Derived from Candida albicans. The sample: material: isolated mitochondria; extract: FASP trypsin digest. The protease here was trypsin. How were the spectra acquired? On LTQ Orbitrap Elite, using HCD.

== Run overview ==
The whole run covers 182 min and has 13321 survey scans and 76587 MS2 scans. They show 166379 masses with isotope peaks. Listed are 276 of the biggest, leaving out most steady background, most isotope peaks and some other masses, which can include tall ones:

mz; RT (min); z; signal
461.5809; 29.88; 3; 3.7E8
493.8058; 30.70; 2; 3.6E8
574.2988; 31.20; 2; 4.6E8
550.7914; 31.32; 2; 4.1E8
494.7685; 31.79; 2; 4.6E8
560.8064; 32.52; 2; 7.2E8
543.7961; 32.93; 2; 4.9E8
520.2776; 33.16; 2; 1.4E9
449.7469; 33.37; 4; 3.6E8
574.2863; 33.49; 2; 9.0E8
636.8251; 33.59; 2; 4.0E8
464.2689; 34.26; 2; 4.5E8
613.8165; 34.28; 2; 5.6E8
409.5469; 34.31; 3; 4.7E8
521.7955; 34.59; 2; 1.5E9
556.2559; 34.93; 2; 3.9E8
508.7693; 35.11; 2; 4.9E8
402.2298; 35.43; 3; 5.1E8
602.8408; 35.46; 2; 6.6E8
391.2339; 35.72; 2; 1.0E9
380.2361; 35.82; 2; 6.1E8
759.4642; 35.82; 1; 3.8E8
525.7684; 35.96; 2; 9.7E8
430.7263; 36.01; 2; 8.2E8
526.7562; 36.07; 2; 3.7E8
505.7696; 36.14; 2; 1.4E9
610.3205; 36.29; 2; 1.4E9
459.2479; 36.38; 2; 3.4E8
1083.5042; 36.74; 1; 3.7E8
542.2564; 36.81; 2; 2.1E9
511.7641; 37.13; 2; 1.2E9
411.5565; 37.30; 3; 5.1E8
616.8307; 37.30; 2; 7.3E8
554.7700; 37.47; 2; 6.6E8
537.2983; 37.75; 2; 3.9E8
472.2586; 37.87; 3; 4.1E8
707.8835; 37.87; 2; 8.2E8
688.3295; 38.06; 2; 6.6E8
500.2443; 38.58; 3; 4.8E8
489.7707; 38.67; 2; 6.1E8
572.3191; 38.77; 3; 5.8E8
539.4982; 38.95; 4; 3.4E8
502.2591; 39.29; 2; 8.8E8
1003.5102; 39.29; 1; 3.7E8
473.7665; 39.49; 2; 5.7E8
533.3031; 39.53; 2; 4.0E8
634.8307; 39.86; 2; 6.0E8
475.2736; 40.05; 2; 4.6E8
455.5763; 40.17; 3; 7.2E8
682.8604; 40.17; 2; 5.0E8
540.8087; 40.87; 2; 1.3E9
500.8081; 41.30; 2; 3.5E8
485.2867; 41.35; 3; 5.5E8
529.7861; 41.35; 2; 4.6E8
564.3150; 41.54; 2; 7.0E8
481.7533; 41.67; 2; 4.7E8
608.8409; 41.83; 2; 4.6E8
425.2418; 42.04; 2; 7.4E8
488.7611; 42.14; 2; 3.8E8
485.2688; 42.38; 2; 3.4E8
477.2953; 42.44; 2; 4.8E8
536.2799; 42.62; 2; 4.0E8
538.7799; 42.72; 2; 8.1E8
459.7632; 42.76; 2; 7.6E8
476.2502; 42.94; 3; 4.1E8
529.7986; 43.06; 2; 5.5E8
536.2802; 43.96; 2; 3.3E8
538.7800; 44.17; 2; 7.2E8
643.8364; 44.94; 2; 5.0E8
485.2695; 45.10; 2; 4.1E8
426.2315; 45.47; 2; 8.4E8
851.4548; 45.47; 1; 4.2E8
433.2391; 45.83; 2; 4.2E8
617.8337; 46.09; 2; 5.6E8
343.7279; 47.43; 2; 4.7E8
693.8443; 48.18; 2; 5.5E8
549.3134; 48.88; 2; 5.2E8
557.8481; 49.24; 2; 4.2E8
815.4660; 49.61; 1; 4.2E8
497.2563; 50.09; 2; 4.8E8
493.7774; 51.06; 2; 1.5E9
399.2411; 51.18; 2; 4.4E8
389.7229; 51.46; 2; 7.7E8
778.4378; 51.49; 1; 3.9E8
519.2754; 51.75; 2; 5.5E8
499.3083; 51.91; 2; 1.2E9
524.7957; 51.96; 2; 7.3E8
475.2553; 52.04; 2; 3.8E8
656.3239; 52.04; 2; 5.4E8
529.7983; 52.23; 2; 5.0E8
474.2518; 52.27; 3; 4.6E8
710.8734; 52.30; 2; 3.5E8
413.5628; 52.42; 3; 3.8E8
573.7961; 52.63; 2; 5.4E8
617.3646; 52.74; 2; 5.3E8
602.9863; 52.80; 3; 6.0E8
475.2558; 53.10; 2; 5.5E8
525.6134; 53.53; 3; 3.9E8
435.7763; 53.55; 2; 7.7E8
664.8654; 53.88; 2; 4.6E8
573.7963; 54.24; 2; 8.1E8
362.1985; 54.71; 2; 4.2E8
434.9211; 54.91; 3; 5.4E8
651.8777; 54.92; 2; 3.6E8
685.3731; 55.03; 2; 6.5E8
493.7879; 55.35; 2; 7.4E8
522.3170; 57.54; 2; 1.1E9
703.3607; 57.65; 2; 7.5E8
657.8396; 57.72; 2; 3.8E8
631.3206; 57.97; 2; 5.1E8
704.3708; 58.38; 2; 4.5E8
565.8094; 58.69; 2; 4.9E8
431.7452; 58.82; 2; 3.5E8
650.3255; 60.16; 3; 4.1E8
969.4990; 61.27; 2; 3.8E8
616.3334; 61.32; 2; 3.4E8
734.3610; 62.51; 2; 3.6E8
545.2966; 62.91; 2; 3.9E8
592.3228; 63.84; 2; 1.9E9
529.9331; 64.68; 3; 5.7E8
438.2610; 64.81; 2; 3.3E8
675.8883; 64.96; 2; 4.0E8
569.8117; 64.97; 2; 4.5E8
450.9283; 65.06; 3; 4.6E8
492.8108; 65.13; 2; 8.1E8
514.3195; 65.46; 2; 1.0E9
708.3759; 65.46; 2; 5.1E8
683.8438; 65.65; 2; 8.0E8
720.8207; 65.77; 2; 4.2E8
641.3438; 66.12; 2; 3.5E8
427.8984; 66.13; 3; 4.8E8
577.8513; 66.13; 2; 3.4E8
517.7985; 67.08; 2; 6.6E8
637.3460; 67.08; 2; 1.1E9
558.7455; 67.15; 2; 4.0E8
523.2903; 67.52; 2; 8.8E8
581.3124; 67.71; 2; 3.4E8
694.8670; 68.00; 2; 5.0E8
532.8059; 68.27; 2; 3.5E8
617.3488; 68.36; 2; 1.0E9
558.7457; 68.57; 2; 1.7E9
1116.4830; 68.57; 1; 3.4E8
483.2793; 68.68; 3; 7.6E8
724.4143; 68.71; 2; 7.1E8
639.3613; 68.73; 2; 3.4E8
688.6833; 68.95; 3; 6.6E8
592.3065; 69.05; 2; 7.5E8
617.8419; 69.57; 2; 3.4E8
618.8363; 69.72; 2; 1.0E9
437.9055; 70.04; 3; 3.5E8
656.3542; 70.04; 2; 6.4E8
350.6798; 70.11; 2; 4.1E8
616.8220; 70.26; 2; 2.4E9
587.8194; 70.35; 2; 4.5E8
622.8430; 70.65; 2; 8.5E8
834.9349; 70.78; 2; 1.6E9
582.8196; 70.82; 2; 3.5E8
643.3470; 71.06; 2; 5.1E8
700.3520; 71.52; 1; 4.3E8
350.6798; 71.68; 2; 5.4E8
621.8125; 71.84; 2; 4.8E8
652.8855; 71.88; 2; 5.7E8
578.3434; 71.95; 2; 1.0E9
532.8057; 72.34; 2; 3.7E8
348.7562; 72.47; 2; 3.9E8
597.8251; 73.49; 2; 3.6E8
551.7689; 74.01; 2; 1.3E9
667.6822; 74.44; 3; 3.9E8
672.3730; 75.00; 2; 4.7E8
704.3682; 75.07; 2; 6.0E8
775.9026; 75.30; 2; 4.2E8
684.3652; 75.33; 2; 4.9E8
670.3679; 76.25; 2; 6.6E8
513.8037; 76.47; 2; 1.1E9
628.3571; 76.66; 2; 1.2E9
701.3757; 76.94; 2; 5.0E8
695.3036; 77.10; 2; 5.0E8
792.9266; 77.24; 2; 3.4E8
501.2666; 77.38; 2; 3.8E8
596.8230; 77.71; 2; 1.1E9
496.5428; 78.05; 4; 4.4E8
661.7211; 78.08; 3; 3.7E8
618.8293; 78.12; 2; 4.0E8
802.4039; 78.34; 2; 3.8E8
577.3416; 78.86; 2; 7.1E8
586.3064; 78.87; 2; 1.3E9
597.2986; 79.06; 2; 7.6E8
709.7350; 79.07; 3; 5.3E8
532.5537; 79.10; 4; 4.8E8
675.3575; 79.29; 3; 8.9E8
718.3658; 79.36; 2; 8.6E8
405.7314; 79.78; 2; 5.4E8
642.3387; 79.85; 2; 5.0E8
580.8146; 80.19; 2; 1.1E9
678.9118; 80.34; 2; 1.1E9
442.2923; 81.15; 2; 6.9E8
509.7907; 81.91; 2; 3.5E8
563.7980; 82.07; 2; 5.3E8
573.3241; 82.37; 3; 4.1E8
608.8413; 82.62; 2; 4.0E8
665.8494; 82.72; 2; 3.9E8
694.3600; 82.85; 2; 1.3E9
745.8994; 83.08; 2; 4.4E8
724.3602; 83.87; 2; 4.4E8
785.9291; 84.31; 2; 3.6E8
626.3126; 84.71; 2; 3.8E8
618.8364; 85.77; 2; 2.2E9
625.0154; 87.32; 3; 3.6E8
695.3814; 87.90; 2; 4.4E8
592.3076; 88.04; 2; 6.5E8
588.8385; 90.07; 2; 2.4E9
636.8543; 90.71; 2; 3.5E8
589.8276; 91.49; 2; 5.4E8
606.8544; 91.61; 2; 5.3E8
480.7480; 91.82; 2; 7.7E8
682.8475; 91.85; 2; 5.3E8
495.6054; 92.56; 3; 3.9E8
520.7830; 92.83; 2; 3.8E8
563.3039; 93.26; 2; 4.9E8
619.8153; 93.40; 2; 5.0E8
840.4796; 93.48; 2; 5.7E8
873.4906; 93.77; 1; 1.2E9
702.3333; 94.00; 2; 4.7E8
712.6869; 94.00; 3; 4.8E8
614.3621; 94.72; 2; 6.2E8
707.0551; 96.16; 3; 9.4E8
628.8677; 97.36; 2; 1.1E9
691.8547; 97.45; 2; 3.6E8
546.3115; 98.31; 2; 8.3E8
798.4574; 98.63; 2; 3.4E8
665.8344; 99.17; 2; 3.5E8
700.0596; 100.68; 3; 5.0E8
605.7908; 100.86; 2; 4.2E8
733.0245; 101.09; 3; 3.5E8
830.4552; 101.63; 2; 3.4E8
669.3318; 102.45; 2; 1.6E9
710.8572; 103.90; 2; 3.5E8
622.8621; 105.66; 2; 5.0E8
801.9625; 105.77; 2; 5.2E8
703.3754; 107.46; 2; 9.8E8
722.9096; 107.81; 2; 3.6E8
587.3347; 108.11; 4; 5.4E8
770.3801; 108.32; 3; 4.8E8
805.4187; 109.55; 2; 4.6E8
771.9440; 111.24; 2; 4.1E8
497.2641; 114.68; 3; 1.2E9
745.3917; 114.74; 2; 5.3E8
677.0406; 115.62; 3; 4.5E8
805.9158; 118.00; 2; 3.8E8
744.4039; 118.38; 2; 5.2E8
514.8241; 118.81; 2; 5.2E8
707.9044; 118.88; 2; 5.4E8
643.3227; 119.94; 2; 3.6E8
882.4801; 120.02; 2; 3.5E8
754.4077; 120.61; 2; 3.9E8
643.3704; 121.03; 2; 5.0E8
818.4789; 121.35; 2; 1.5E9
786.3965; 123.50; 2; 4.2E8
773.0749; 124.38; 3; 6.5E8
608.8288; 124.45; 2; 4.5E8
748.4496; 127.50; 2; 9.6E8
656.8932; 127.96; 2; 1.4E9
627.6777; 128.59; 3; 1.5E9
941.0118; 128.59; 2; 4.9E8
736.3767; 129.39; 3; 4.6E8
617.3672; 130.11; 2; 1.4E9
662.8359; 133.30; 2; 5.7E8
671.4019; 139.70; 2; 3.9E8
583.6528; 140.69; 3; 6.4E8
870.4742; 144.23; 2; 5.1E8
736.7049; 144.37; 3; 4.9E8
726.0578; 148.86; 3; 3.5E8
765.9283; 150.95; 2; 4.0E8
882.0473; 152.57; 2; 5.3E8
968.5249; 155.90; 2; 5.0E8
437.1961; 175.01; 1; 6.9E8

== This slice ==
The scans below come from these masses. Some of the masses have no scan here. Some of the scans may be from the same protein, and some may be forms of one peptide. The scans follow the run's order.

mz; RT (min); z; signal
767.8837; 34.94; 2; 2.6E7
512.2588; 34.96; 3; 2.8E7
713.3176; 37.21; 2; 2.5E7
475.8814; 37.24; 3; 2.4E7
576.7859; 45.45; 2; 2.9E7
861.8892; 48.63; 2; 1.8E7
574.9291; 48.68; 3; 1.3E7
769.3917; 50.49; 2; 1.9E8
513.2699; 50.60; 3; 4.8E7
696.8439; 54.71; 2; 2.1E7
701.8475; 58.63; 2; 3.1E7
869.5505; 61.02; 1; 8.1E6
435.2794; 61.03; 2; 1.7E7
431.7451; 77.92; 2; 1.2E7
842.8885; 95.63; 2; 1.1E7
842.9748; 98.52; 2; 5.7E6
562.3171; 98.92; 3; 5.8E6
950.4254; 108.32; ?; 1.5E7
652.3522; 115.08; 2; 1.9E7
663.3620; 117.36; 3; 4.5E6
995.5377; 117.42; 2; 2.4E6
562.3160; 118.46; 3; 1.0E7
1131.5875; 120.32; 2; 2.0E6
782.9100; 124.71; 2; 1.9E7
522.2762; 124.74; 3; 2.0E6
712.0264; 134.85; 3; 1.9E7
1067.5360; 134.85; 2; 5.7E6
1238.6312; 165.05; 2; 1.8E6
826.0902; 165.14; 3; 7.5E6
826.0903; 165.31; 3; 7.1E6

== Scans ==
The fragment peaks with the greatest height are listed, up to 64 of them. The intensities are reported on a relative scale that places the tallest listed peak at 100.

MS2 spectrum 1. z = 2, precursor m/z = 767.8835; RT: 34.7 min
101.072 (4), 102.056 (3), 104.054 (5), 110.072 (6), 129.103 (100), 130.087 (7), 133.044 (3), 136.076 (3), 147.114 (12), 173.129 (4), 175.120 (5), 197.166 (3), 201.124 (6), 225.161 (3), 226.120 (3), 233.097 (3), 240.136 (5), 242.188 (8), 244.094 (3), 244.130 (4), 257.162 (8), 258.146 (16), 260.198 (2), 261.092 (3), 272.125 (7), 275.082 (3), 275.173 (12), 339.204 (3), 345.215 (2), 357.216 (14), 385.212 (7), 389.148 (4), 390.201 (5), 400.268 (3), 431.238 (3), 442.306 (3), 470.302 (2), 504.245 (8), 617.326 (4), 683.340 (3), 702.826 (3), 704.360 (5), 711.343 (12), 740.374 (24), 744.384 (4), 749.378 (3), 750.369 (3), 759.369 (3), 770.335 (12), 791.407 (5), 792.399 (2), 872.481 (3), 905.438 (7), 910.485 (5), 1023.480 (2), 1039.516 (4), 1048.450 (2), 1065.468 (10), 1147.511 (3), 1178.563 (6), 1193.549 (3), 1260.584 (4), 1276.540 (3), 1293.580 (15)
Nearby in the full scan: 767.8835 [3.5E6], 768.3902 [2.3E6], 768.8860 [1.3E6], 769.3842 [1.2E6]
Fragment annotation: 101.072 (Imm-Q), 129.103 (y(1)-18), 130.087 (y(1)-17), 133.044 (Imm-C(cam)), 147.114 (y(1)), 225.161 (b(2)-17), 242.188 (b(2)), 257.162 (y(2)-18), 258.146 (y(2)-17), 275.173 (y(2)), 339.204 (b(3)-18), 357.216 (b(3)), 389.148 (internal-DLC(cam)), 390.201 (y(3)), 442.306 (a(4)), 470.302 (b(4)), 504.245 (y(4)), 617.326 (y(5)), 702.826 (y(12)-17(2+)), 704.360 (y(6)), 711.343 (y(12)(2+)), 759.369 (parent-17(2+)), 905.438 (y(8)), 1048.450 (y(9)-17), 1065.468 (y(9)), 1178.563 (y(10)), 1293.580 (y(11))
Putative IDs: {"IKDLC(cam)NSSLNDQK": "near certain, 99%"}
Protein: Glutamine--fructose-6-phosphate aminotransferase [isomerizing] (GFA1, P53704)

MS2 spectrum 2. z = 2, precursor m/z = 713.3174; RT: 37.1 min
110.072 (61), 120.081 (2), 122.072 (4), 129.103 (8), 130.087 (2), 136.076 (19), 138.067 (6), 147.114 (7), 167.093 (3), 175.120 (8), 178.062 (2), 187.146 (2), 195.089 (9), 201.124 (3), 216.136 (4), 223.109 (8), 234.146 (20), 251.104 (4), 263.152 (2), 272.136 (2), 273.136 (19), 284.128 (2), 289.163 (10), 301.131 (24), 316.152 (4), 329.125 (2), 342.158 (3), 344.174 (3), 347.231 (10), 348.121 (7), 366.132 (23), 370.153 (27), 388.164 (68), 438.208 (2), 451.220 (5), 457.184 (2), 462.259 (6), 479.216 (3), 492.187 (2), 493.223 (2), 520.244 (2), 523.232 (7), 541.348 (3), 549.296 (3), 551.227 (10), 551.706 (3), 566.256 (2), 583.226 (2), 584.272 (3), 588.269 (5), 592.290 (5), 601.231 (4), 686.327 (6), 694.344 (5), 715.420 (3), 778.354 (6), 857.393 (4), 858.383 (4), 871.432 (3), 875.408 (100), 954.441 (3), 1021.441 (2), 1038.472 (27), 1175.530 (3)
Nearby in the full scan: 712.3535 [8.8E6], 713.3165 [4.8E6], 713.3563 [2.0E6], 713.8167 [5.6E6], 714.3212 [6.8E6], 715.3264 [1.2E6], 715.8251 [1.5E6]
Fragment annotation: 110.072 (Imm-H), 136.076 (Imm-Y), 175.120 (y(1)), 223.109 (a(2)), 251.104 (b(2)), 273.136 (internal-YH-28), 284.128 (internal-PGE), 301.131 (internal-YH), 370.153 (b(3)-18), 388.164 (b(3)), 438.208 (y(8)(2+)), 493.223 (y(4)), 523.232 (a(4)), 551.227 (b(4)), 588.269 (y(10)(2+)), 592.290 (y(5)), 778.354 (y(7)), 857.393 (y(8)-18), 858.383 (y(8)-17), 875.408 (y(8)), 1021.441 (y(9)-17), 1038.472 (y(9)), 1175.530 (y(10))
Putative IDs: {"SYHYPGEVC(cam)GTR": "near certain, 99%"}
Protein: Glutamine--fructose-6-phosphate aminotransferase [isomerizing] (GFA1, P53704)

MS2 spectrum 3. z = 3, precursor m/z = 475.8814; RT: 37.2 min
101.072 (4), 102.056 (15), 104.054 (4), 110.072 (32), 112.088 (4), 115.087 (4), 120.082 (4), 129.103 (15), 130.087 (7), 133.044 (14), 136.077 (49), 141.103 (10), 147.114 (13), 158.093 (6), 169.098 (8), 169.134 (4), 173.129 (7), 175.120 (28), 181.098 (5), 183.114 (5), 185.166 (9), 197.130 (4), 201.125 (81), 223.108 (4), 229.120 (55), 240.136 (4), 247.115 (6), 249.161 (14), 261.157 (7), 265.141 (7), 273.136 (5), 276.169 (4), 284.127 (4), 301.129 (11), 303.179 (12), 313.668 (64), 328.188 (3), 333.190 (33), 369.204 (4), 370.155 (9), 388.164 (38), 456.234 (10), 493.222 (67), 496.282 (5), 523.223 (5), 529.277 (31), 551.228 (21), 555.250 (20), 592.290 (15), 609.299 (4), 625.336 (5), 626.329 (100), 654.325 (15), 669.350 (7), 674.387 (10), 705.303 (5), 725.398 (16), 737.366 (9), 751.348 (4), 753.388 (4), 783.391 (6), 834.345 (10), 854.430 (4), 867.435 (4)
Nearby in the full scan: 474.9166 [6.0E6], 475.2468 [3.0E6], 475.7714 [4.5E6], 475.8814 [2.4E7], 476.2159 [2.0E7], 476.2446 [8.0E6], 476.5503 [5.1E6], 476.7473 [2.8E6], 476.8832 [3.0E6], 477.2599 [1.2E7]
The same neutral mass as scan 2, at another charge and at about the same time. Recurring here: scan 2's b(3), b(4), y(1), y(4) and y(5).
Fragment annotation: 102.056 (Imm-E), 110.072 (Imm-H), 112.088 (Imm-R-17), 133.044 (Imm-C(cam)), 136.077 (Imm-Y), 158.093 (y(1)-17), 175.120 (y(1)), 223.108 (a(2)), 247.115 (y(4)(2+)), 276.169 (y(2)), 284.127 (internal-PGE), 333.190 (y(3)), 370.155 (b(3)-18), 388.164 (b(3)), 493.222 (y(4)), 551.228 (b(4)), 592.290 (y(5)), 705.303 (b(6)), 834.345 (b(7))
Putative IDs: {"SYHYPGEVC(cam)GTR": "near certain, 99%"}
Protein: Glutamine--fructose-6-phosphate aminotransferase [isomerizing] (GFA1, P53704)

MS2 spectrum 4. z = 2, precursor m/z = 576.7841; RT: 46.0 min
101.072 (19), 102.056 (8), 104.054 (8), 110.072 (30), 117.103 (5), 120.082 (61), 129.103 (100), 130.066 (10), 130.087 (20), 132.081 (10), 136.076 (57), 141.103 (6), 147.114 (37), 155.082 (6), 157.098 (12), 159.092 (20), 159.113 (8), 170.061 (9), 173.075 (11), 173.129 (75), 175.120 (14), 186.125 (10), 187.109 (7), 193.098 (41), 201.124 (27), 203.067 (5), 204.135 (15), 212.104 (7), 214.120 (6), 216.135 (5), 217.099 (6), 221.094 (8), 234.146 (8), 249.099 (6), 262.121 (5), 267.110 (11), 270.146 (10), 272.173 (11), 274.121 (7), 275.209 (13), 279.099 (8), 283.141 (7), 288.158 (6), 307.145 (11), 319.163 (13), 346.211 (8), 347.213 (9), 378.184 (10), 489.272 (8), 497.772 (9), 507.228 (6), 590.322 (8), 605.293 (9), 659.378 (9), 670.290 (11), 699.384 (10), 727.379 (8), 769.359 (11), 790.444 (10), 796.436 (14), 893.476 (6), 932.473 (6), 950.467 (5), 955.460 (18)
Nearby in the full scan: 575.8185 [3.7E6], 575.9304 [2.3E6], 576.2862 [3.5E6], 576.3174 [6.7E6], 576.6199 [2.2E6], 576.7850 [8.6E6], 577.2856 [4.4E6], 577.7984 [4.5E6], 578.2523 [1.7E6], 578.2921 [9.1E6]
Fragment annotation: 129.103 (y(1)-18), 130.087 (y(1)-17), 136.076 (Imm-Y), 147.114 (y(1)), 186.125 (y(2)-18), 187.109 (y(2)-17), 193.098 (a(2)), 204.135 (y(2)), 221.094 (b(2)), 319.163 (y(3)), 489.272 (y(5)), 659.378 (y(7)), 932.473 (y(10))
Putative IDs: {"GYDSAGIAVDGK": "near certain, 99%"}
Protein: Glutamine--fructose-6-phosphate aminotransferase [isomerizing] (GFA1, P53704)

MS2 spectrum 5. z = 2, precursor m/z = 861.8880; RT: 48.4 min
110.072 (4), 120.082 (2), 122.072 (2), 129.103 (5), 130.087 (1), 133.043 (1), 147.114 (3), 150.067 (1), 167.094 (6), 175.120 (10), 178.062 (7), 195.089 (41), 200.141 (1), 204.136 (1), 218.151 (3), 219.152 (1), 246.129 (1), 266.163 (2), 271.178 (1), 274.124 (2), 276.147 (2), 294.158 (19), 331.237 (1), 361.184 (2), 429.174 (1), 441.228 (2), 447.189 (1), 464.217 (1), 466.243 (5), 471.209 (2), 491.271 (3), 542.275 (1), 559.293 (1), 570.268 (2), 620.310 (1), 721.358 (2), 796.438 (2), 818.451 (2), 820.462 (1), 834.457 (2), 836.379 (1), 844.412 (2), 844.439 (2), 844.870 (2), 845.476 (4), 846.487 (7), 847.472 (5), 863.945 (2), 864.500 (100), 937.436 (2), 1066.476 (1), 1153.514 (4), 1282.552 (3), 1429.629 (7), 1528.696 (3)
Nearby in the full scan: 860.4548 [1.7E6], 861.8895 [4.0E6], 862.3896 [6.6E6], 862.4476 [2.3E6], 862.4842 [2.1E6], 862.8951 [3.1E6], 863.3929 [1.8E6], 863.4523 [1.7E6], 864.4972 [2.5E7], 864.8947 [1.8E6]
Fragment annotation: 110.072 (Imm-H), 120.082 (Imm-F), 129.103 (y(1)-18), 130.087 (y(1)-17), 133.043 (Imm-C(cam)), 147.114 (y(1)), 167.094 (a(2)), 195.089 (b(2)), 200.141 (y(2)-18), 218.151 (y(2)), 266.163 (a(3)), 276.147 (b(3)-18), 294.158 (b(3)), 331.237 (y(3)), 441.228 (b(4)), 491.271 (y(4)), 542.275 (a(5)), 570.268 (b(5)), 620.310 (y(5)), 721.358 (y(6)), 836.379 (y(7)), 937.436 (y(8)), 1066.476 (y(9)), 1153.514 (y(10)), 1282.552 (y(11)), 1429.629 (y(12)), 1528.696 (y(13))
Putative IDs: {"GHVFESETDTEC(cam)IAK": "near certain, 99%"}
Protein: Glutamine--fructose-6-phosphate aminotransferase [isomerizing] (GFA1, P53704)

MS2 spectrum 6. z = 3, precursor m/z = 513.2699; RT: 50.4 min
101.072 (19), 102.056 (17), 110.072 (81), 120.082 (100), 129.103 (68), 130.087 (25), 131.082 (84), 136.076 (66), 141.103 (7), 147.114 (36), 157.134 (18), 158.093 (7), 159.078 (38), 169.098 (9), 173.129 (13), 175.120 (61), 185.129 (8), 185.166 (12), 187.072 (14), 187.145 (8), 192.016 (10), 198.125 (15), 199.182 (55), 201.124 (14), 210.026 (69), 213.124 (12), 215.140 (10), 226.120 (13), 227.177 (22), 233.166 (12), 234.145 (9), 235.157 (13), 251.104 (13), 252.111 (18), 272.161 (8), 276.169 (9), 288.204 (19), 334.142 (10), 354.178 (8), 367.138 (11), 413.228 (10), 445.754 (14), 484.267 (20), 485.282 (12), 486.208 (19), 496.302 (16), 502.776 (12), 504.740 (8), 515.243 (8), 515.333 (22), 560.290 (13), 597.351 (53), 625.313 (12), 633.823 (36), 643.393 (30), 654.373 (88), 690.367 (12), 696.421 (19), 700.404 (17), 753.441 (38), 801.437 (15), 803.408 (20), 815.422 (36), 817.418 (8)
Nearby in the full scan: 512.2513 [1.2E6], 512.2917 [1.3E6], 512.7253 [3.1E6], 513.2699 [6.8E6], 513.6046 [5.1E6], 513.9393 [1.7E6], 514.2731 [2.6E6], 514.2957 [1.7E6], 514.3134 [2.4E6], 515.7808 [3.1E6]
Fragment annotation: 110.072 (Imm-H), 120.082 (Imm-F), 131.082 (a(2)), 157.134 (internal-AI-28), 158.093 (y(1)-17), 159.078 (b(2)), 175.120 (y(1)), 185.129 (internal-AI), 252.111 (internal-NH), 272.161 (b(3)), 276.169 (y(2)), 367.138 (internal-DNH), 413.228 (y(3)), 445.754 (y(8)(2+)), 484.267 (y(4)), 502.776 (y(9)(2+)), 560.290 (y(10)(2+)), 597.351 (y(5)), 625.313 (y(11)-17(2+)), 633.823 (y(11)(2+)), 654.373 (y(6)), 690.367 (y(12)(2+)), 753.441 (y(7))
Putative IDs: {"SAIFDNHVGIAHTR": "near certain, 99%"}
Protein: Glutamine--fructose-6-phosphate aminotransferase [isomerizing] (GFA1, P53704)

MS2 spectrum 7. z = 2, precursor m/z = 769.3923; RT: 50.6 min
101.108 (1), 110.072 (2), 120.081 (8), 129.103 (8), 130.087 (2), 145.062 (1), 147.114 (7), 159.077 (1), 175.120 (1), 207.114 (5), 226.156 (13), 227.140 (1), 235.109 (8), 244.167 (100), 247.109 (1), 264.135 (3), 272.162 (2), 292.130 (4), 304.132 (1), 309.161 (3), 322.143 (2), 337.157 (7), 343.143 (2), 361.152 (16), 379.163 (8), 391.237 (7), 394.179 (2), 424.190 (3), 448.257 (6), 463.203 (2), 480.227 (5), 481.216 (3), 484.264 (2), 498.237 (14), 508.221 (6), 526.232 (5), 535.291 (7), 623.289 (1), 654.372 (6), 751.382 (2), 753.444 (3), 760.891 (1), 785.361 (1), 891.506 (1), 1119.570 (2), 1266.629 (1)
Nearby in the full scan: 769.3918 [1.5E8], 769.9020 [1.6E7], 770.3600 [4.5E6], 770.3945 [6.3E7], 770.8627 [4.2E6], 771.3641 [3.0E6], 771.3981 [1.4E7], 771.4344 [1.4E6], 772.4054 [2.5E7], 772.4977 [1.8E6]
The same neutral mass as scan 6, at another charge and at about the same time. The peaks in common include that scan's b(2), b(3), y(1), y(4), y(6) and y(7).
Fragment annotation: 110.072 (Imm-H), 120.081 (Imm-F), 159.077 (b(2)), 175.120 (y(1)), 244.167 (a(3)), 272.162 (b(3)), 484.264 (y(4)), 654.372 (y(6)), 753.444 (y(7)), 760.891 (parent-17(2+)), 785.361 (b(7)), 1119.570 (y(10)), 1266.629 (y(11))
Putative IDs: {"SAIFDNHVGIAHTR": "toss-up, 60%", "something unlisted": "toss-up, 40%"}
Protein: Glutamine--fructose-6-phosphate aminotransferase [isomerizing] (GFA1, P53704), if the peptide is right

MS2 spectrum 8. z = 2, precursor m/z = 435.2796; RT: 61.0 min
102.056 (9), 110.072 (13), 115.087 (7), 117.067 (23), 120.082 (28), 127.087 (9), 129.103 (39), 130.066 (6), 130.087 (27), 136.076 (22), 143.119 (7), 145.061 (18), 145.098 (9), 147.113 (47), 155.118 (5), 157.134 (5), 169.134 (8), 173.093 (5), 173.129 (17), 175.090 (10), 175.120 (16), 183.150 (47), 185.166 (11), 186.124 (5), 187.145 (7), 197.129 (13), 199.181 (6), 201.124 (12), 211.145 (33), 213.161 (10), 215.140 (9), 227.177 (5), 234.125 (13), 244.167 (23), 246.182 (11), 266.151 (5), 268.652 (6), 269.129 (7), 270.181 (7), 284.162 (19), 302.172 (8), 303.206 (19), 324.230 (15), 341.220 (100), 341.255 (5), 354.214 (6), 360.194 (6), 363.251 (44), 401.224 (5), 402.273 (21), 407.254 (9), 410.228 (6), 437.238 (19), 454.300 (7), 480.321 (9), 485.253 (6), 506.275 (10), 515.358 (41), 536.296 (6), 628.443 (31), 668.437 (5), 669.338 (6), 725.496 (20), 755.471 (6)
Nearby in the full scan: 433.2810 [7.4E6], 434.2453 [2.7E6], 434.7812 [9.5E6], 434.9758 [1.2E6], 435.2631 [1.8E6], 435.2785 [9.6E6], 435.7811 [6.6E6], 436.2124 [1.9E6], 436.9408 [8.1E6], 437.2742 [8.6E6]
Fragment annotation: 117.067 (a(2)), 129.103 (y(1)-18), 130.087 (y(1)-17), 145.061 (b(2)), 147.113 (y(1)), 246.182 (y(2)), 270.181 (internal-LVG), 303.206 (y(3)), 324.230 (internal-PLL), 363.251 (y(7)(2+)), 402.273 (y(4)), 480.321 (internal-PLLVG), 515.358 (y(5)), 628.443 (y(6)), 725.496 (y(7))
Putative IDs: {"GSPLLVGVK": "near certain, 99%"}
Protein: Glutamine--fructose-6-phosphate aminotransferase [isomerizing] (GFA1, P53704)

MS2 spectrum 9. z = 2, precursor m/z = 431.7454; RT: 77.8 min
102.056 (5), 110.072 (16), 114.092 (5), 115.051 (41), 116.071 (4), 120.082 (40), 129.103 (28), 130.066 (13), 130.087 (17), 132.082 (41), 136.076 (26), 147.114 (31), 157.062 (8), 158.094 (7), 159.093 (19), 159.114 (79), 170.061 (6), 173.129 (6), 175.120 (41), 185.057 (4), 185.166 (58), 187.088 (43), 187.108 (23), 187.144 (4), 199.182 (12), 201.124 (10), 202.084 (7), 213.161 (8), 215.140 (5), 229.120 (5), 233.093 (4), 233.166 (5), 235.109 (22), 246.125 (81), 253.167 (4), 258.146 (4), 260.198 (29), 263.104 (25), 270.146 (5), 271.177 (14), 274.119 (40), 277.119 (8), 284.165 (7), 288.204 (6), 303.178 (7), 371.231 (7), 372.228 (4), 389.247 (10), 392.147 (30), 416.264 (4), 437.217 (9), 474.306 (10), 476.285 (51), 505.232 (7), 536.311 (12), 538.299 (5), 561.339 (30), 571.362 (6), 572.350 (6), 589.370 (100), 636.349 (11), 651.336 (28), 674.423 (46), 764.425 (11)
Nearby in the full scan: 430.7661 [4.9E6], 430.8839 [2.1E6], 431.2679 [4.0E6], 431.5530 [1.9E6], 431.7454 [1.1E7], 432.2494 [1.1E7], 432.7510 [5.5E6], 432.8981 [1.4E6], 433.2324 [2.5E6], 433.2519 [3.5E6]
Fragment annotation: 158.094 (y(1)-17), 159.093 (Imm-W), 175.120 (y(1)), 246.125 (a(2)), 271.177 (y(2)-17), 274.119 (b(2)), 288.204 (y(2)), 372.228 (y(3)-17), 476.285 (y(4)), 571.362 (y(5)-18), 589.370 (y(5))
Putative IDs: {"SWLSTIR": "near certain, 99%"}
Protein: Glutamine--fructose-6-phosphate aminotransferase [isomerizing] (GFA1, P53704)

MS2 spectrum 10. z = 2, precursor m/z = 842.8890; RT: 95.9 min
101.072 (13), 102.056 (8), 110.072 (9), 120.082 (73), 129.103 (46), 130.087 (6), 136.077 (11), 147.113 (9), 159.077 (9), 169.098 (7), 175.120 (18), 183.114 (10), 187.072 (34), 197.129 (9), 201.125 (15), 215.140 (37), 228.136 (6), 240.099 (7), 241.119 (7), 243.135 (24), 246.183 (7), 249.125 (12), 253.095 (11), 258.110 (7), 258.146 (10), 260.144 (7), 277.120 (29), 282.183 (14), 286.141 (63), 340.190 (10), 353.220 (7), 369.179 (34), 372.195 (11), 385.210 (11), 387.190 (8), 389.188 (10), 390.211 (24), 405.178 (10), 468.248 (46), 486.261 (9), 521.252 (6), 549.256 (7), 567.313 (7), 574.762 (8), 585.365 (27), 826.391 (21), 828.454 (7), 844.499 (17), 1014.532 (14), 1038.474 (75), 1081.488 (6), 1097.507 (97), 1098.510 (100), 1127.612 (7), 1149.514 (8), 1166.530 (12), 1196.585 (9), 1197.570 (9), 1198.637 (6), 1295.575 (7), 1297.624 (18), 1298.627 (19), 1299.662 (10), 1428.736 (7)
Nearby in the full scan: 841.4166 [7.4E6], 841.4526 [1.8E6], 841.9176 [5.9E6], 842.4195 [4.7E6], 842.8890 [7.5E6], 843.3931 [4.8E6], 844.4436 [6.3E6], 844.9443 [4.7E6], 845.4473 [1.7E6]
Fragment annotation: 101.072 (Imm-Q), 102.056 (a(1)), 120.082 (Imm-F), 175.120 (y(1)), 215.140 (a(2)), 243.135 (b(2)), 372.195 (b(3)-18), 405.178 (internal-FEQ), 521.252 (y(4)), 574.762 (y(10)-18(2+)), 826.391 (y(7)), 1038.474 (y(9)), 1149.514 (y(10)-17), 1166.530 (y(10)), 1295.575 (y(11))
Putative IDs: {"EIFEQPDSAFNTMR": "near certain, 99%"}
Protein: Glutamine--fructose-6-phosphate aminotransferase [isomerizing] (GFA1, P53704)

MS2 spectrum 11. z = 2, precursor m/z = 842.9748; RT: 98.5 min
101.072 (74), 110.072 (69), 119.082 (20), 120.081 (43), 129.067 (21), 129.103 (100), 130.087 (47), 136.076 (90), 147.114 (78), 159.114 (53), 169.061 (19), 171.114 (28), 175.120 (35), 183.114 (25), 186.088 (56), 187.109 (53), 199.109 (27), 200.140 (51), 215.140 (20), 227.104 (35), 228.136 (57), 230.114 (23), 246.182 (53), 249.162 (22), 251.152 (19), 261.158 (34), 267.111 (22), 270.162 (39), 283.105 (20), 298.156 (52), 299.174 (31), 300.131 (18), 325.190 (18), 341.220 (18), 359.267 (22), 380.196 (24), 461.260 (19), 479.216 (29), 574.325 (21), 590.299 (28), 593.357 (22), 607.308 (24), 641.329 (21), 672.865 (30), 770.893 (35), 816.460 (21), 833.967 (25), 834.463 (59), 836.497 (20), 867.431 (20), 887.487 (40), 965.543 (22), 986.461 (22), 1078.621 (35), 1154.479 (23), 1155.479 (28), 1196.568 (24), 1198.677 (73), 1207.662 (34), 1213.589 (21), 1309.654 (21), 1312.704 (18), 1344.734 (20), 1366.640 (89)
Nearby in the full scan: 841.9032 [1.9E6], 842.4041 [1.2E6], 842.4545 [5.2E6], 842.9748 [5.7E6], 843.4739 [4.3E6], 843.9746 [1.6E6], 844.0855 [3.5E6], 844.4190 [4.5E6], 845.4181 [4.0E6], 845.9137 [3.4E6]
Fragment annotation: 101.072 (a(1)), 110.072 (Imm-H), 129.103 (y(1)-18), 130.087 (y(1)-17), 136.076 (Imm-Y), 147.114 (y(1)), 171.114 (internal-GL), 200.140 (a(2)), 228.136 (b(2)), 246.182 (y(2)), 251.152 (internal-LH), 267.111 (internal-HE), 341.220 (b(3)), 359.267 (y(3)), 380.196 (internal-LHE), 590.299 (b(5)-17), 672.865 (y(12)(2+)), 833.967 (parent-18(2+)), 834.463 (parent-17(2+)), 836.497 (y(8)), 965.543 (y(9)), 1078.621 (y(10)), 1196.568 (b(11)-17), 1207.662 (y(11)), 1213.589 (b(11)), 1309.654 (b(12)-17), 1344.734 (y(12))
Putative IDs: {"QVLHELEGSYGLLVK": "near certain, 99%"}
Protein: Glutamine--fructose-6-phosphate aminotransferase [isomerizing] (GFA1, P53704)

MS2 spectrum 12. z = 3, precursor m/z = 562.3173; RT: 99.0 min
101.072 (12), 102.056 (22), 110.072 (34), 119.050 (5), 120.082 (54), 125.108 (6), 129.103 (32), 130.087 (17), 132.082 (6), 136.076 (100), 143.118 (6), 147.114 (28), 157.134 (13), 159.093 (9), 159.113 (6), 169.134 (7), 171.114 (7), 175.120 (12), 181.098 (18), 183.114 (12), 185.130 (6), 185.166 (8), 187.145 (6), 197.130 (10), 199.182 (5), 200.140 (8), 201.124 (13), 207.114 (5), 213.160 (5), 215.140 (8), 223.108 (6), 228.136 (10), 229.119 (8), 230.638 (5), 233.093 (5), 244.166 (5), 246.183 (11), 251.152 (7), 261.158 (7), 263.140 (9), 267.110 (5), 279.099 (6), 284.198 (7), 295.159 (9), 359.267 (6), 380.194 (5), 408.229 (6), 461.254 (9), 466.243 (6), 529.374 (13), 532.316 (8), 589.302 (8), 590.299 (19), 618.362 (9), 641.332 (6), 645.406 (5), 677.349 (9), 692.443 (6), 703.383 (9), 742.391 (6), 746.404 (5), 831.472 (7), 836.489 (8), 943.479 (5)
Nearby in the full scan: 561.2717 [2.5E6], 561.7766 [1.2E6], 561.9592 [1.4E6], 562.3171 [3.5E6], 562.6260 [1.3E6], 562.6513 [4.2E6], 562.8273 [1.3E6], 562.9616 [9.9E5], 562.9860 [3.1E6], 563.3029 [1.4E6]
The same neutral mass as scan 11, in a different charge state and at about the same time. Recurring here: that scan's b(2), y(1), y(2), y(3) and y(8).
Fragment annotation: 101.072 (a(1)), 102.056 (Imm-E), 110.072 (Imm-H), 129.103 (y(1)-18), 130.087 (y(1)-17), 136.076 (Imm-Y), 143.118 (internal-GL-28), 147.114 (y(1)), 171.114 (internal-GL), 185.166 (internal-VL-28), 200.140 (a(2)), 213.160 (internal-VL), 228.136 (b(2)), 230.638 (b(4)-18(2+)), 246.183 (y(2)), 251.152 (internal-LH), 267.110 (internal-HE), 284.198 (internal-GLL), 295.159 (b(5)-18(2+)), 359.267 (y(3)), 380.194 (internal-LHE), 461.254 (b(4)-17), 529.374 (y(5)), 590.299 (b(5)-17), 692.443 (y(6)), 703.383 (b(6)-17), 836.489 (y(8))
Putative IDs: {"QVLHELEGSYGLLVK": "near certain, 99%"}
Protein: Glutamine--fructose-6-phosphate aminotransferase [isomerizing] (GFA1, P53704)

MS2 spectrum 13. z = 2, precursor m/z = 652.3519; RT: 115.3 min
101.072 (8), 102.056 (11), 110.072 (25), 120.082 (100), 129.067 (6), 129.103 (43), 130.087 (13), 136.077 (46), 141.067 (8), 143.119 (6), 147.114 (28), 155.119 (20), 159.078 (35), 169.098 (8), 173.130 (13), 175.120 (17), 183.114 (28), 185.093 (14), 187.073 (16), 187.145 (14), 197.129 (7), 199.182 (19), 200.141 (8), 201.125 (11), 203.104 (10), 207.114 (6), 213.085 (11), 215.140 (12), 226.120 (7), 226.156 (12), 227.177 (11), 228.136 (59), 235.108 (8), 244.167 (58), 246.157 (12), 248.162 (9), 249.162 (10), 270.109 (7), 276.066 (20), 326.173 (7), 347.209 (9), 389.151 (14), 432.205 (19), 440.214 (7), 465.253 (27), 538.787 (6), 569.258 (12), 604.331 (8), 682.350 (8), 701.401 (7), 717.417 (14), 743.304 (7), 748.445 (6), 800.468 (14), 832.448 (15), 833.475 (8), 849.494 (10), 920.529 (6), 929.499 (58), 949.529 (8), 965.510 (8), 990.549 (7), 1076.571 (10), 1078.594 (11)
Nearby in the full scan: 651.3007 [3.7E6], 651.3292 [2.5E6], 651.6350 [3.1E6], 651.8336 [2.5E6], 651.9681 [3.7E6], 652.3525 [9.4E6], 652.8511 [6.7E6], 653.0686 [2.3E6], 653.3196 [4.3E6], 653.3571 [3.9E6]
Fragment annotation: 101.072 (a(2)), 102.056 (Imm-E), 120.082 (Imm-F), 129.067 (b(2)), 129.103 (y(1)-18), 130.087 (y(1)-17), 147.114 (y(1)), 200.141 (a(3)), 228.136 (b(3)), 248.162 (y(2)), 326.173 (internal-PDL), 440.214 (internal-PDLN), 465.253 (y(8)(2+)), 538.787 (y(9)(2+)), 569.258 (internal-PDLNE), 604.331 (y(5)), 682.350 (internal-PDLNEL), 717.417 (y(6)), 832.448 (y(7)), 929.499 (y(8)), 1076.571 (y(9))
Putative IDs: {"AGVFPDLNELTK": "near certain, 99%"}
Protein: Glutamine--fructose-6-phosphate aminotransferase [isomerizing] (GFA1, P53704)

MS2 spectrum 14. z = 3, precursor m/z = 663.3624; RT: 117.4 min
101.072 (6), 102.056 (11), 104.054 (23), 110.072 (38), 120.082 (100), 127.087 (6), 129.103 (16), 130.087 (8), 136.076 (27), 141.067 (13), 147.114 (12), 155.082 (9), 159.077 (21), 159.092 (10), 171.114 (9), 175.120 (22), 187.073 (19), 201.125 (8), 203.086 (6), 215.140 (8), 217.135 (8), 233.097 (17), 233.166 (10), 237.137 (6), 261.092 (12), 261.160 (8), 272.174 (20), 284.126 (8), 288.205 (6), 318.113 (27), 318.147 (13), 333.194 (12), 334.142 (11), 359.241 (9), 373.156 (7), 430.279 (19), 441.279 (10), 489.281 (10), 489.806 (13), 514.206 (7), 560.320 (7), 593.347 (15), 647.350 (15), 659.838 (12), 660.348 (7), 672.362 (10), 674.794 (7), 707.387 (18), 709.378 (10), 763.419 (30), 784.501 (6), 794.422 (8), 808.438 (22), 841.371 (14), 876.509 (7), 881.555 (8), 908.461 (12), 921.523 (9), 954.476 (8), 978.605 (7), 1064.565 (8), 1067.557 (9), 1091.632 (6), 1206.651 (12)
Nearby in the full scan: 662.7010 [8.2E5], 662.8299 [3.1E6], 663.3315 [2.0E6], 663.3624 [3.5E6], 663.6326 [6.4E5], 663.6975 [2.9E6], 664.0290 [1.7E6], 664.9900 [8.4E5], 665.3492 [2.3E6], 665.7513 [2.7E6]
Fragment annotation: 102.056 (Imm-E), 110.072 (Imm-H), 120.082 (Imm-F), 136.076 (Imm-Y), 159.077 (a(2)), 171.114 (internal-GI), 175.120 (y(1)), 187.073 (b(2)), 215.140 (internal-IT), 233.166 (internal-FI-28), 237.137 (internal-VH), 261.160 (internal-FI), 288.205 (y(2)), 334.142 (b(3)), 359.241 (y(3)), 430.279 (y(4)), 593.347 (y(5)), 672.362 (y(12)(2+)), 707.387 (y(6)), 808.438 (y(7)), 921.523 (y(8)), 954.476 (b(9)), 1067.557 (b(10)), 1091.632 (y(10)), 1206.651 (y(11))
Putative IDs: {"GEFIVVHN(deam)GIITNYAALR": "near certain, 99%"}
Protein: Glutamine--fructose-6-phosphate aminotransferase [isomerizing] (GFA1, P53704)

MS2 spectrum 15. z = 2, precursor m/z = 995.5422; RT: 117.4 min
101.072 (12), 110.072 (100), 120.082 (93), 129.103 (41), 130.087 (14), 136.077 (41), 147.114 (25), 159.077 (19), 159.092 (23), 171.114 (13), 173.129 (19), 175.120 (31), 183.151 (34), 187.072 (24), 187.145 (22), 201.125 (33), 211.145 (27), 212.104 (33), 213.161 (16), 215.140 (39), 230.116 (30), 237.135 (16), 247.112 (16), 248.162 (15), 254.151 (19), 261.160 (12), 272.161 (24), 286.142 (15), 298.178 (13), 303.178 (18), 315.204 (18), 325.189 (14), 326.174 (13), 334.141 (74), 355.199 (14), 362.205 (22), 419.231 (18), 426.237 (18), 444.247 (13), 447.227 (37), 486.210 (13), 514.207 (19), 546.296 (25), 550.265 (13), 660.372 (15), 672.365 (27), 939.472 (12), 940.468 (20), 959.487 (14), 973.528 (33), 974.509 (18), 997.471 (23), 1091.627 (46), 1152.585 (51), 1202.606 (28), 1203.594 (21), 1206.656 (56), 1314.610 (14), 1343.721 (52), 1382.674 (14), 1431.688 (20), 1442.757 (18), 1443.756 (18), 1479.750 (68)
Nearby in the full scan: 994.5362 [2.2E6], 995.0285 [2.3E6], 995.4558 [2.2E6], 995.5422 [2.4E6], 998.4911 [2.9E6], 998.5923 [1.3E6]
Fragment annotation: none
Putative IDs: unknown

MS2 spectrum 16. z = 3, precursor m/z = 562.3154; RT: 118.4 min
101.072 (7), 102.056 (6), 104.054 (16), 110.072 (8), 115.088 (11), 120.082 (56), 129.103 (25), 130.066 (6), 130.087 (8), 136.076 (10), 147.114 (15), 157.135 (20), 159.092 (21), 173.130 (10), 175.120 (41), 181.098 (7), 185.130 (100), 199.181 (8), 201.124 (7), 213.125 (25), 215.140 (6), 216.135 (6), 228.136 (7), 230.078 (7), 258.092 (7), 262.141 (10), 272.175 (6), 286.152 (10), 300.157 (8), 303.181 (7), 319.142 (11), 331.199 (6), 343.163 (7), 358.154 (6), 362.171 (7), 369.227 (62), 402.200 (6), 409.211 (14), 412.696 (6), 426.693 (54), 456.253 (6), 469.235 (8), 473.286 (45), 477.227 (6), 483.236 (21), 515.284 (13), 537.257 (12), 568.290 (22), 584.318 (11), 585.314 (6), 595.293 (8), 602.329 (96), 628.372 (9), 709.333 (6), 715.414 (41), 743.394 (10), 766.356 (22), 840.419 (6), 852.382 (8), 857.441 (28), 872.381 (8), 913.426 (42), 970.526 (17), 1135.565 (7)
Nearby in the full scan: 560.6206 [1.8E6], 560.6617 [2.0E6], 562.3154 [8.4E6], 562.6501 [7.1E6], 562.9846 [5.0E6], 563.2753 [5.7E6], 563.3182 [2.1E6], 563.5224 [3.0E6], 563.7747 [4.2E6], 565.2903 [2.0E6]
Fragment annotation: 101.072 (Imm-Q), 102.056 (Imm-E), 175.120 (y(1)), 216.135 (b(2)), 286.152 (y(2)-17), 300.157 (internal-GEI), 303.181 (y(2)), 343.163 (internal-IDN), 402.200 (b(4)), 473.286 (y(4)), 515.284 (b(5)), 584.318 (y(5)-18), 602.329 (y(5)), 628.372 (b(6)), 715.414 (y(6)), 743.394 (b(7)), 840.419 (b(8)-17), 857.441 (b(8)), 970.526 (b(9))
Putative IDs: {"SKGEIIDNLIEGLQR": "near certain, 99%"}
Protein: Glutamine--fructose-6-phosphate aminotransferase [isomerizing] (GFA1, P53704)

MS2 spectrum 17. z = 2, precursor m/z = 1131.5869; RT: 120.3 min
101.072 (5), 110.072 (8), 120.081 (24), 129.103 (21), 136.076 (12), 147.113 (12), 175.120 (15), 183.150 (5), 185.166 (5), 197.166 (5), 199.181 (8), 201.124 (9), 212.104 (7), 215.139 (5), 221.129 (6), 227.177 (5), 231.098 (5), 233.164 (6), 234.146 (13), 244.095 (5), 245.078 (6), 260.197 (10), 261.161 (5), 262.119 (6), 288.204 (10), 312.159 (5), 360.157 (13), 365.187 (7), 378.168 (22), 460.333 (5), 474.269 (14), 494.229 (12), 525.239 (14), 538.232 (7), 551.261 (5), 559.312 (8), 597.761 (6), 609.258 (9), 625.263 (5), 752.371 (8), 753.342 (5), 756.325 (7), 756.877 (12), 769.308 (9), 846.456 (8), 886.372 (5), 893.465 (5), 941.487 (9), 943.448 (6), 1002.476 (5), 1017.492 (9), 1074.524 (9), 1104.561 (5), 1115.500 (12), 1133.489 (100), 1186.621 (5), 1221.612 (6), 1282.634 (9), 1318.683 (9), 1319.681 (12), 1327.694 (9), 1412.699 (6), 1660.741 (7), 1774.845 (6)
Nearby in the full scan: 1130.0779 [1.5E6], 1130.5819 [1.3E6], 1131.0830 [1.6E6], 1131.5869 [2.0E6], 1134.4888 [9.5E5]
Fragment annotation: 110.072 (Imm-H), 120.081 (Imm-F), 136.076 (Imm-Y), 175.120 (y(1)), 288.204 (y(2)), 474.269 (y(4)), 752.371 (y(6)), 1017.492 (y(17)(2+)), 1186.621 (y(10)), 1660.741 (y(14))
Putative IDs: {"KVLFLEDDDIAHIYDGELR isolated at M+1": "very likely, 85%", "something unlisted": "long shot, 15%"}
Protein: Glutamine--fructose-6-phosphate aminotransferase [isomerizing] (GFA1, P53704)

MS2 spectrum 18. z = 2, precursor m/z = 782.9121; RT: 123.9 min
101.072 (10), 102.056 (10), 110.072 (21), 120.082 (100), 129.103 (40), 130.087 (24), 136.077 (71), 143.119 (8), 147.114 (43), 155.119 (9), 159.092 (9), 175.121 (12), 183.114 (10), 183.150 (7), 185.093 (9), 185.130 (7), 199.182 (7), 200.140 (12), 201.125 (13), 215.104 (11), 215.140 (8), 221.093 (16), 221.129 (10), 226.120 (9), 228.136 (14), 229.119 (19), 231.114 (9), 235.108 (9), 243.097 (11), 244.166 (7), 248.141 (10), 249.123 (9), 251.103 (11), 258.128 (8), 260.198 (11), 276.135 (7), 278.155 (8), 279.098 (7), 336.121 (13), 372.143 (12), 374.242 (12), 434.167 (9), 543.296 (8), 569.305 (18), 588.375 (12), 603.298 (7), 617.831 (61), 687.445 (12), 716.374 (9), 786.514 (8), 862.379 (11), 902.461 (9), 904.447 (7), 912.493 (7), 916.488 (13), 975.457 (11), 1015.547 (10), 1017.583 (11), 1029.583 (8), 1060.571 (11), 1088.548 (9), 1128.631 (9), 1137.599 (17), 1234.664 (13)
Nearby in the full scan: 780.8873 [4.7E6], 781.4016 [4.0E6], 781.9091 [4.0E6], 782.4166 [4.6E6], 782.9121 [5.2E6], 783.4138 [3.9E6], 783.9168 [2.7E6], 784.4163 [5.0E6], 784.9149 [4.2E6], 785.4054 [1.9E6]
Fragment annotation: 102.056 (Imm-E), 120.082 (Imm-F), 129.103 (y(1)-18), 130.087 (y(1)-17), 147.114 (y(1)), 201.125 (a(2)), 228.136 (internal-LGG), 229.119 (b(2)), 260.198 (y(2)), 374.242 (y(4)), 588.375 (y(6)), 687.445 (y(7)), 786.514 (y(8))
Putative IDs: {"IDFENC(cam)VVTLGGLK": "near certain, 99%"}
Protein: Glutamine--fructose-6-phosphate aminotransferase [isomerizing] (GFA1, P53704)

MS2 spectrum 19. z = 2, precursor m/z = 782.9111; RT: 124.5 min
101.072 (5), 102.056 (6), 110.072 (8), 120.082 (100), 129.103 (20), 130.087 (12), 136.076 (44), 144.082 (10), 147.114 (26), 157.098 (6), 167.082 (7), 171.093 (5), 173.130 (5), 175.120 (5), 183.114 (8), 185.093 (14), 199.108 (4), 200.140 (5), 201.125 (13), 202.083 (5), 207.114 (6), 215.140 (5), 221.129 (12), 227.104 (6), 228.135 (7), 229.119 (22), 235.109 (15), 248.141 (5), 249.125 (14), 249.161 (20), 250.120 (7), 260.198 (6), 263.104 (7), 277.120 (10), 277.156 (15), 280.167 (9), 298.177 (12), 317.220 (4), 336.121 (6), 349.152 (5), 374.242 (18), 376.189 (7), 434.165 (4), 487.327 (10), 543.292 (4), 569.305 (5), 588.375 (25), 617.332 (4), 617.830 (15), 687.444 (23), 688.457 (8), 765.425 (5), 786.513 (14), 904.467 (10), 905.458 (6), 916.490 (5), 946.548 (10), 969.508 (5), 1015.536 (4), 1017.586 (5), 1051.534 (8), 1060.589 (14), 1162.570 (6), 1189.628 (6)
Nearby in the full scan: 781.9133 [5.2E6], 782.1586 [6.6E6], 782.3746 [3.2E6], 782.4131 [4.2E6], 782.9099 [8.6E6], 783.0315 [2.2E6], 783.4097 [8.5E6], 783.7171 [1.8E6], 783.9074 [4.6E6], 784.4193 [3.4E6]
Same precursor as scan 18. Recurring here: scan 18's b(2), y(1), y(2), y(4), y(6), y(7) and y(8).
Fragment annotation: 102.056 (Imm-E), 120.082 (Imm-F), 129.103 (y(1)-18), 130.087 (y(1)-17), 147.114 (y(1)), 201.125 (a(2)), 215.140 (internal-TL), 228.135 (internal-LGG), 229.119 (b(2)), 235.109 (internal-DF-28), 249.125 (internal-FE-28), 260.198 (y(2)), 263.104 (internal-DF), 277.120 (internal-FE), 317.220 (y(3)), 374.242 (y(4)), 376.189 (b(3)), 487.327 (y(5)), 588.375 (y(6)), 687.444 (y(7)), 786.513 (y(8)), 946.548 (y(9)), 1060.589 (y(10)), 1189.628 (y(11))
Putative IDs: {"IDFENC(cam)VVTLGGLK": "near certain, 99%"}
Protein: Glutamine--fructose-6-phosphate aminotransferase [isomerizing] (GFA1, P53704)

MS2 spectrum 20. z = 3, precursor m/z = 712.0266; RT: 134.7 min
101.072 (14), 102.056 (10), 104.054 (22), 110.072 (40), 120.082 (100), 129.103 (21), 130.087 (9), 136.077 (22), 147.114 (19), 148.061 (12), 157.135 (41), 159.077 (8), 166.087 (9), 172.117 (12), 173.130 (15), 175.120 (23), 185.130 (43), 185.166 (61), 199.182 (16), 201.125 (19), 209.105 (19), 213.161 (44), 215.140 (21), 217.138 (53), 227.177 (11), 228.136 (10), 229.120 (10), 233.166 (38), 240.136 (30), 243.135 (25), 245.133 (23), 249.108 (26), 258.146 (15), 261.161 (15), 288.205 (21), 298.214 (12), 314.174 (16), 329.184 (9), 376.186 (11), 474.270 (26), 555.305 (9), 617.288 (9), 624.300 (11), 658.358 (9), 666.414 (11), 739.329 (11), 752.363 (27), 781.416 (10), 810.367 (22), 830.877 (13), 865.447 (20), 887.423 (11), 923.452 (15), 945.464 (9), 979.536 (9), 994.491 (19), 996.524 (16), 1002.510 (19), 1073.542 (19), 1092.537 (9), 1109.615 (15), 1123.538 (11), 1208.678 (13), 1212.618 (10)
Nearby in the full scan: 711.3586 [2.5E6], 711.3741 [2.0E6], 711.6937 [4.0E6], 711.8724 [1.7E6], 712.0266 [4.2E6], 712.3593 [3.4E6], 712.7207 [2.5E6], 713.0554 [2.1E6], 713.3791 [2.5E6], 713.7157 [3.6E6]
Fragment annotation: 102.056 (Imm-E), 110.072 (Imm-H), 120.082 (Imm-F), 136.077 (Imm-Y), 175.120 (y(1)), 185.166 (a(2)), 213.161 (b(2)), 288.205 (y(2)), 474.270 (y(4)), 752.363 (y(6)), 830.877 (y(14)(2+)), 865.447 (y(7)), 887.423 (y(15)(2+)), 1002.510 (y(8)), 1073.542 (y(9))
Putative IDs: {"VLFLEDDDIAHIYDGELR isolated at M+1": "near certain, 99%"}
Protein: Glutamine--fructose-6-phosphate aminotransferase [isomerizing] (GFA1, P53704)

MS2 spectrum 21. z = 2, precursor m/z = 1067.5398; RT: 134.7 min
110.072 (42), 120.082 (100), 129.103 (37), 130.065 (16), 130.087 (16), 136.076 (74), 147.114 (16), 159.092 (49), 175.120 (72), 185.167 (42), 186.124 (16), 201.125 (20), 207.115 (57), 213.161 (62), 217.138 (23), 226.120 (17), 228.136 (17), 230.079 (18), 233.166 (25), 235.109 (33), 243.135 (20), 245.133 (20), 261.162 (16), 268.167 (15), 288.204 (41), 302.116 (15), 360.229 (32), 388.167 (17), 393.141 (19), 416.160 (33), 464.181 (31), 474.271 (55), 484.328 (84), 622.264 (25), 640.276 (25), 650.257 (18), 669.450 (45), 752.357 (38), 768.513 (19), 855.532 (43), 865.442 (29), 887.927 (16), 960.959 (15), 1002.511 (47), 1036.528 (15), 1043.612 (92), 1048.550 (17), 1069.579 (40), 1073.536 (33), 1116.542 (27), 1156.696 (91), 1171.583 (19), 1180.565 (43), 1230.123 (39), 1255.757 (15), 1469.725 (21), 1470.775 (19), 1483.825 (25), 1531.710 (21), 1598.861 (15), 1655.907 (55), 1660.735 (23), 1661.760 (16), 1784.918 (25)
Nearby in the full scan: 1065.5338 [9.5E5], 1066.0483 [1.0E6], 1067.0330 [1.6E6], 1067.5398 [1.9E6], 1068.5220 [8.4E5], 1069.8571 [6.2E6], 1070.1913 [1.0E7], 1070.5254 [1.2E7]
Fragment annotation: 110.072 (Imm-H), 120.082 (Imm-F), 136.076 (Imm-Y), 175.120 (y(1)), 185.167 (a(2)), 213.161 (b(2)), 288.204 (y(2)), 360.229 (b(3)), 474.271 (y(4)), 752.357 (y(6)), 865.442 (y(7)), 960.959 (y(16)(2+)), 1002.511 (y(8)), 1073.536 (y(9)), 1531.710 (y(13)), 1660.735 (y(14))
Putative IDs: {"VLFLEDDDIAHIYDGELR isolated at M+1": "near certain, 99%"}
Protein: Glutamine--fructose-6-phosphate aminotransferase [isomerizing] (GFA1, P53704)

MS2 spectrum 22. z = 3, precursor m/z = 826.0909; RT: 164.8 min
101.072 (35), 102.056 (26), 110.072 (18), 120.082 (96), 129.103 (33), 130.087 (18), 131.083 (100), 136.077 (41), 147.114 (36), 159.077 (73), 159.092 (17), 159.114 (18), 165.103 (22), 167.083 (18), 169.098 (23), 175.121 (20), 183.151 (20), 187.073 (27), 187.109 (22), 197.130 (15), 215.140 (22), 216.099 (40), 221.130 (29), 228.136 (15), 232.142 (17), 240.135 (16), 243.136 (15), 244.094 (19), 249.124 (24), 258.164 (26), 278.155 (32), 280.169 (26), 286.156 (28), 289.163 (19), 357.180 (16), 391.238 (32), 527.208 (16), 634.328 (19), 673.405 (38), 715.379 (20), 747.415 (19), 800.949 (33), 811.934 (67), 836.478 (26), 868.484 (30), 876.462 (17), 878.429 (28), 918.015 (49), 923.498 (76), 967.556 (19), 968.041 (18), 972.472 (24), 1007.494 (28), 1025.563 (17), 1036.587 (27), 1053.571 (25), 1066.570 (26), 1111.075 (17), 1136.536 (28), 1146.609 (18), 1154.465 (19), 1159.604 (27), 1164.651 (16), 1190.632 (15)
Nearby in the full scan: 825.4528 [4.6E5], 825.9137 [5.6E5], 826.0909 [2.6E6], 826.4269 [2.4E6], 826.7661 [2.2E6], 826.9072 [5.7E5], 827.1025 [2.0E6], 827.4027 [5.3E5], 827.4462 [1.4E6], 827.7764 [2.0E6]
Fragment annotation: 101.072 (Imm-Q), 102.056 (Imm-E), 129.103 (y(1)-18), 130.087 (y(1)-17), 131.083 (a(2)), 147.114 (y(1)), 159.077 (b(2)), 216.099 (b(3)), 278.155 (y(2)), 357.180 (internal-ELN), 391.238 (y(3)), 634.328 (y(5)), 747.415 (y(6)), 876.462 (y(7)), 1007.494 (y(8)), 1066.570 (y(18)(2+)), 1136.536 (y(9)), 1159.604 (y(20)(2+))
Putative IDs: {"SAGESTVRPIQTLEMELNEIMK": "near certain, 99%"}
Protein: Glutamine--fructose-6-phosphate aminotransferase [isomerizing] (GFA1, P53704)

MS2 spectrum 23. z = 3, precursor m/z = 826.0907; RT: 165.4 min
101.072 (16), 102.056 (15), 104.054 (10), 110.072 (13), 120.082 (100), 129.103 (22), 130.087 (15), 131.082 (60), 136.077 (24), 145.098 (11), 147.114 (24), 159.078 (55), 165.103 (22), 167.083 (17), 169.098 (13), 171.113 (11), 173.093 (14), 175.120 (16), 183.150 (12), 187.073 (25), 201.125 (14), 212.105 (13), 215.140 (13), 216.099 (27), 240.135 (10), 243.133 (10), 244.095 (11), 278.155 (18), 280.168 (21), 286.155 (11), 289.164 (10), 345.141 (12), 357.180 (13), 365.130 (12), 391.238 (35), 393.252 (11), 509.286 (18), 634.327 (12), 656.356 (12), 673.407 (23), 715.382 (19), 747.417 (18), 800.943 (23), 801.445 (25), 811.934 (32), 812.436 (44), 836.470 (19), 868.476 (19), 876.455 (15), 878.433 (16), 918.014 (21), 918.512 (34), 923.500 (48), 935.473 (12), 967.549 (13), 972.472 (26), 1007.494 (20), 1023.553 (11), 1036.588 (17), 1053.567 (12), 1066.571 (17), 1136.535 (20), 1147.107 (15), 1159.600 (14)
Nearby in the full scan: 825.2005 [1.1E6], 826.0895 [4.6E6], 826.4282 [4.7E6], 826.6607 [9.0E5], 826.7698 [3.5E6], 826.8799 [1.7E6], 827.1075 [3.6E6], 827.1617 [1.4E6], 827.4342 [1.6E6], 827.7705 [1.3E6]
The same precursor as scan 22. Recurring here: scan 22's y(3), y(5), y(6), y(7), y(8), y(9), y(18)(2+) and y(20)(2+).
Fragment annotation: 101.072 (Imm-Q), 102.056 (Imm-E), 104.054 (Imm-M), 129.103 (y(1)-18), 130.087 (y(1)-17), 131.082 (a(2)), 147.114 (y(1)), 159.078 (b(2)), 216.099 (b(3)), 278.155 (y(2)), 345.141 (b(4)), 357.180 (internal-ELN), 391.238 (y(3)), 634.327 (y(5)), 747.417 (y(6)), 876.455 (y(7)), 1007.494 (y(8)), 1066.571 (y(18)(2+)), 1136.535 (y(9)), 1159.600 (y(20)(2+))
Putative IDs: {"SAGESTVRPIQTLEMELNEIMK": "near certain, 99%"}
Protein: Glutamine--fructose-6-phosphate aminotransferase [isomerizing] (GFA1, P53704)

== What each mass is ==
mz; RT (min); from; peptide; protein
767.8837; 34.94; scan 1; IKDLC(cam)NSSLNDQK; GFA1
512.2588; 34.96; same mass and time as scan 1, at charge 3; IKDLC(cam)NSSLNDQK; GFA1
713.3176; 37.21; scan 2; SYHYPGEVC(cam)GTR; GFA1
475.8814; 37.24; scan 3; SYHYPGEVC(cam)GTR; GFA1
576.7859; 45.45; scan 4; GYDSAGIAVDGK; GFA1
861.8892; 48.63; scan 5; GHVFESETDTEC(cam)IAK; GFA1
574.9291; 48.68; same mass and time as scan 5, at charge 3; GHVFESETDTEC(cam)IAK; GFA1
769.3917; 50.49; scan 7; SAIFDNHVGIAHTR (uncertain); GFA1, if the peptide is right
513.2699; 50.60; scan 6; SAIFDNHVGIAHTR; GFA1
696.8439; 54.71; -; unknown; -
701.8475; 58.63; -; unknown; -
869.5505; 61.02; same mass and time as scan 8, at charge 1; GSPLLVGVK; GFA1
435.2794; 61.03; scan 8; GSPLLVGVK; GFA1
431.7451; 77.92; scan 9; SWLSTIR; GFA1
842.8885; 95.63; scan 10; EIFEQPDSAFNTMR; GFA1
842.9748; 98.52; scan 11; QVLHELEGSYGLLVK; GFA1
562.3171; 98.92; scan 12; QVLHELEGSYGLLVK; GFA1
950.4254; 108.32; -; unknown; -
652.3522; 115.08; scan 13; AGVFPDLNELTK; GFA1
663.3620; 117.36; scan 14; GEFIVVHN(deam)GIITNYAALR; GFA1
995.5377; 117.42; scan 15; unknown; -
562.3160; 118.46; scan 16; SKGEIIDNLIEGLQR; GFA1
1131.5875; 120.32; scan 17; KVLFLEDDDIAHIYDGELR isolated at M+1; GFA1
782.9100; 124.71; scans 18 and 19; IDFENC(cam)VVTLGGLK; GFA1
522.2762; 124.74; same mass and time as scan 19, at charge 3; IDFENC(cam)VVTLGGLK; GFA1
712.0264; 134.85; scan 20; VLFLEDDDIAHIYDGELR isolated at M+1; GFA1
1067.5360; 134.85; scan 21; VLFLEDDDIAHIYDGELR isolated at M+1; GFA1
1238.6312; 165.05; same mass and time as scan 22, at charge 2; SAGESTVRPIQTLEMELNEIMK; GFA1
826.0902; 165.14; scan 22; SAGESTVRPIQTLEMELNEIMK; GFA1
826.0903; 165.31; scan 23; SAGESTVRPIQTLEMELNEIMK; GFA1

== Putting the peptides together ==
- Scans 1, 2, 3, 4, 5, 6, 8, 9, 10, 11, 12, 13, 14, 16, 17, 18, 19, 20, 21, 22 and 23: 16 peptides of Glutamine--fructose-6-phosphate aminotransferase [isomerizing] (GFA1, P53704). These scans cover residues 15-29, 34-45, 84-97, 118-135, 142-156, 168-206, 208-216, 301-319, 327-348, 358-371, 374-394 and 557-569 of its 713 residues. Scan 7 may belong here too.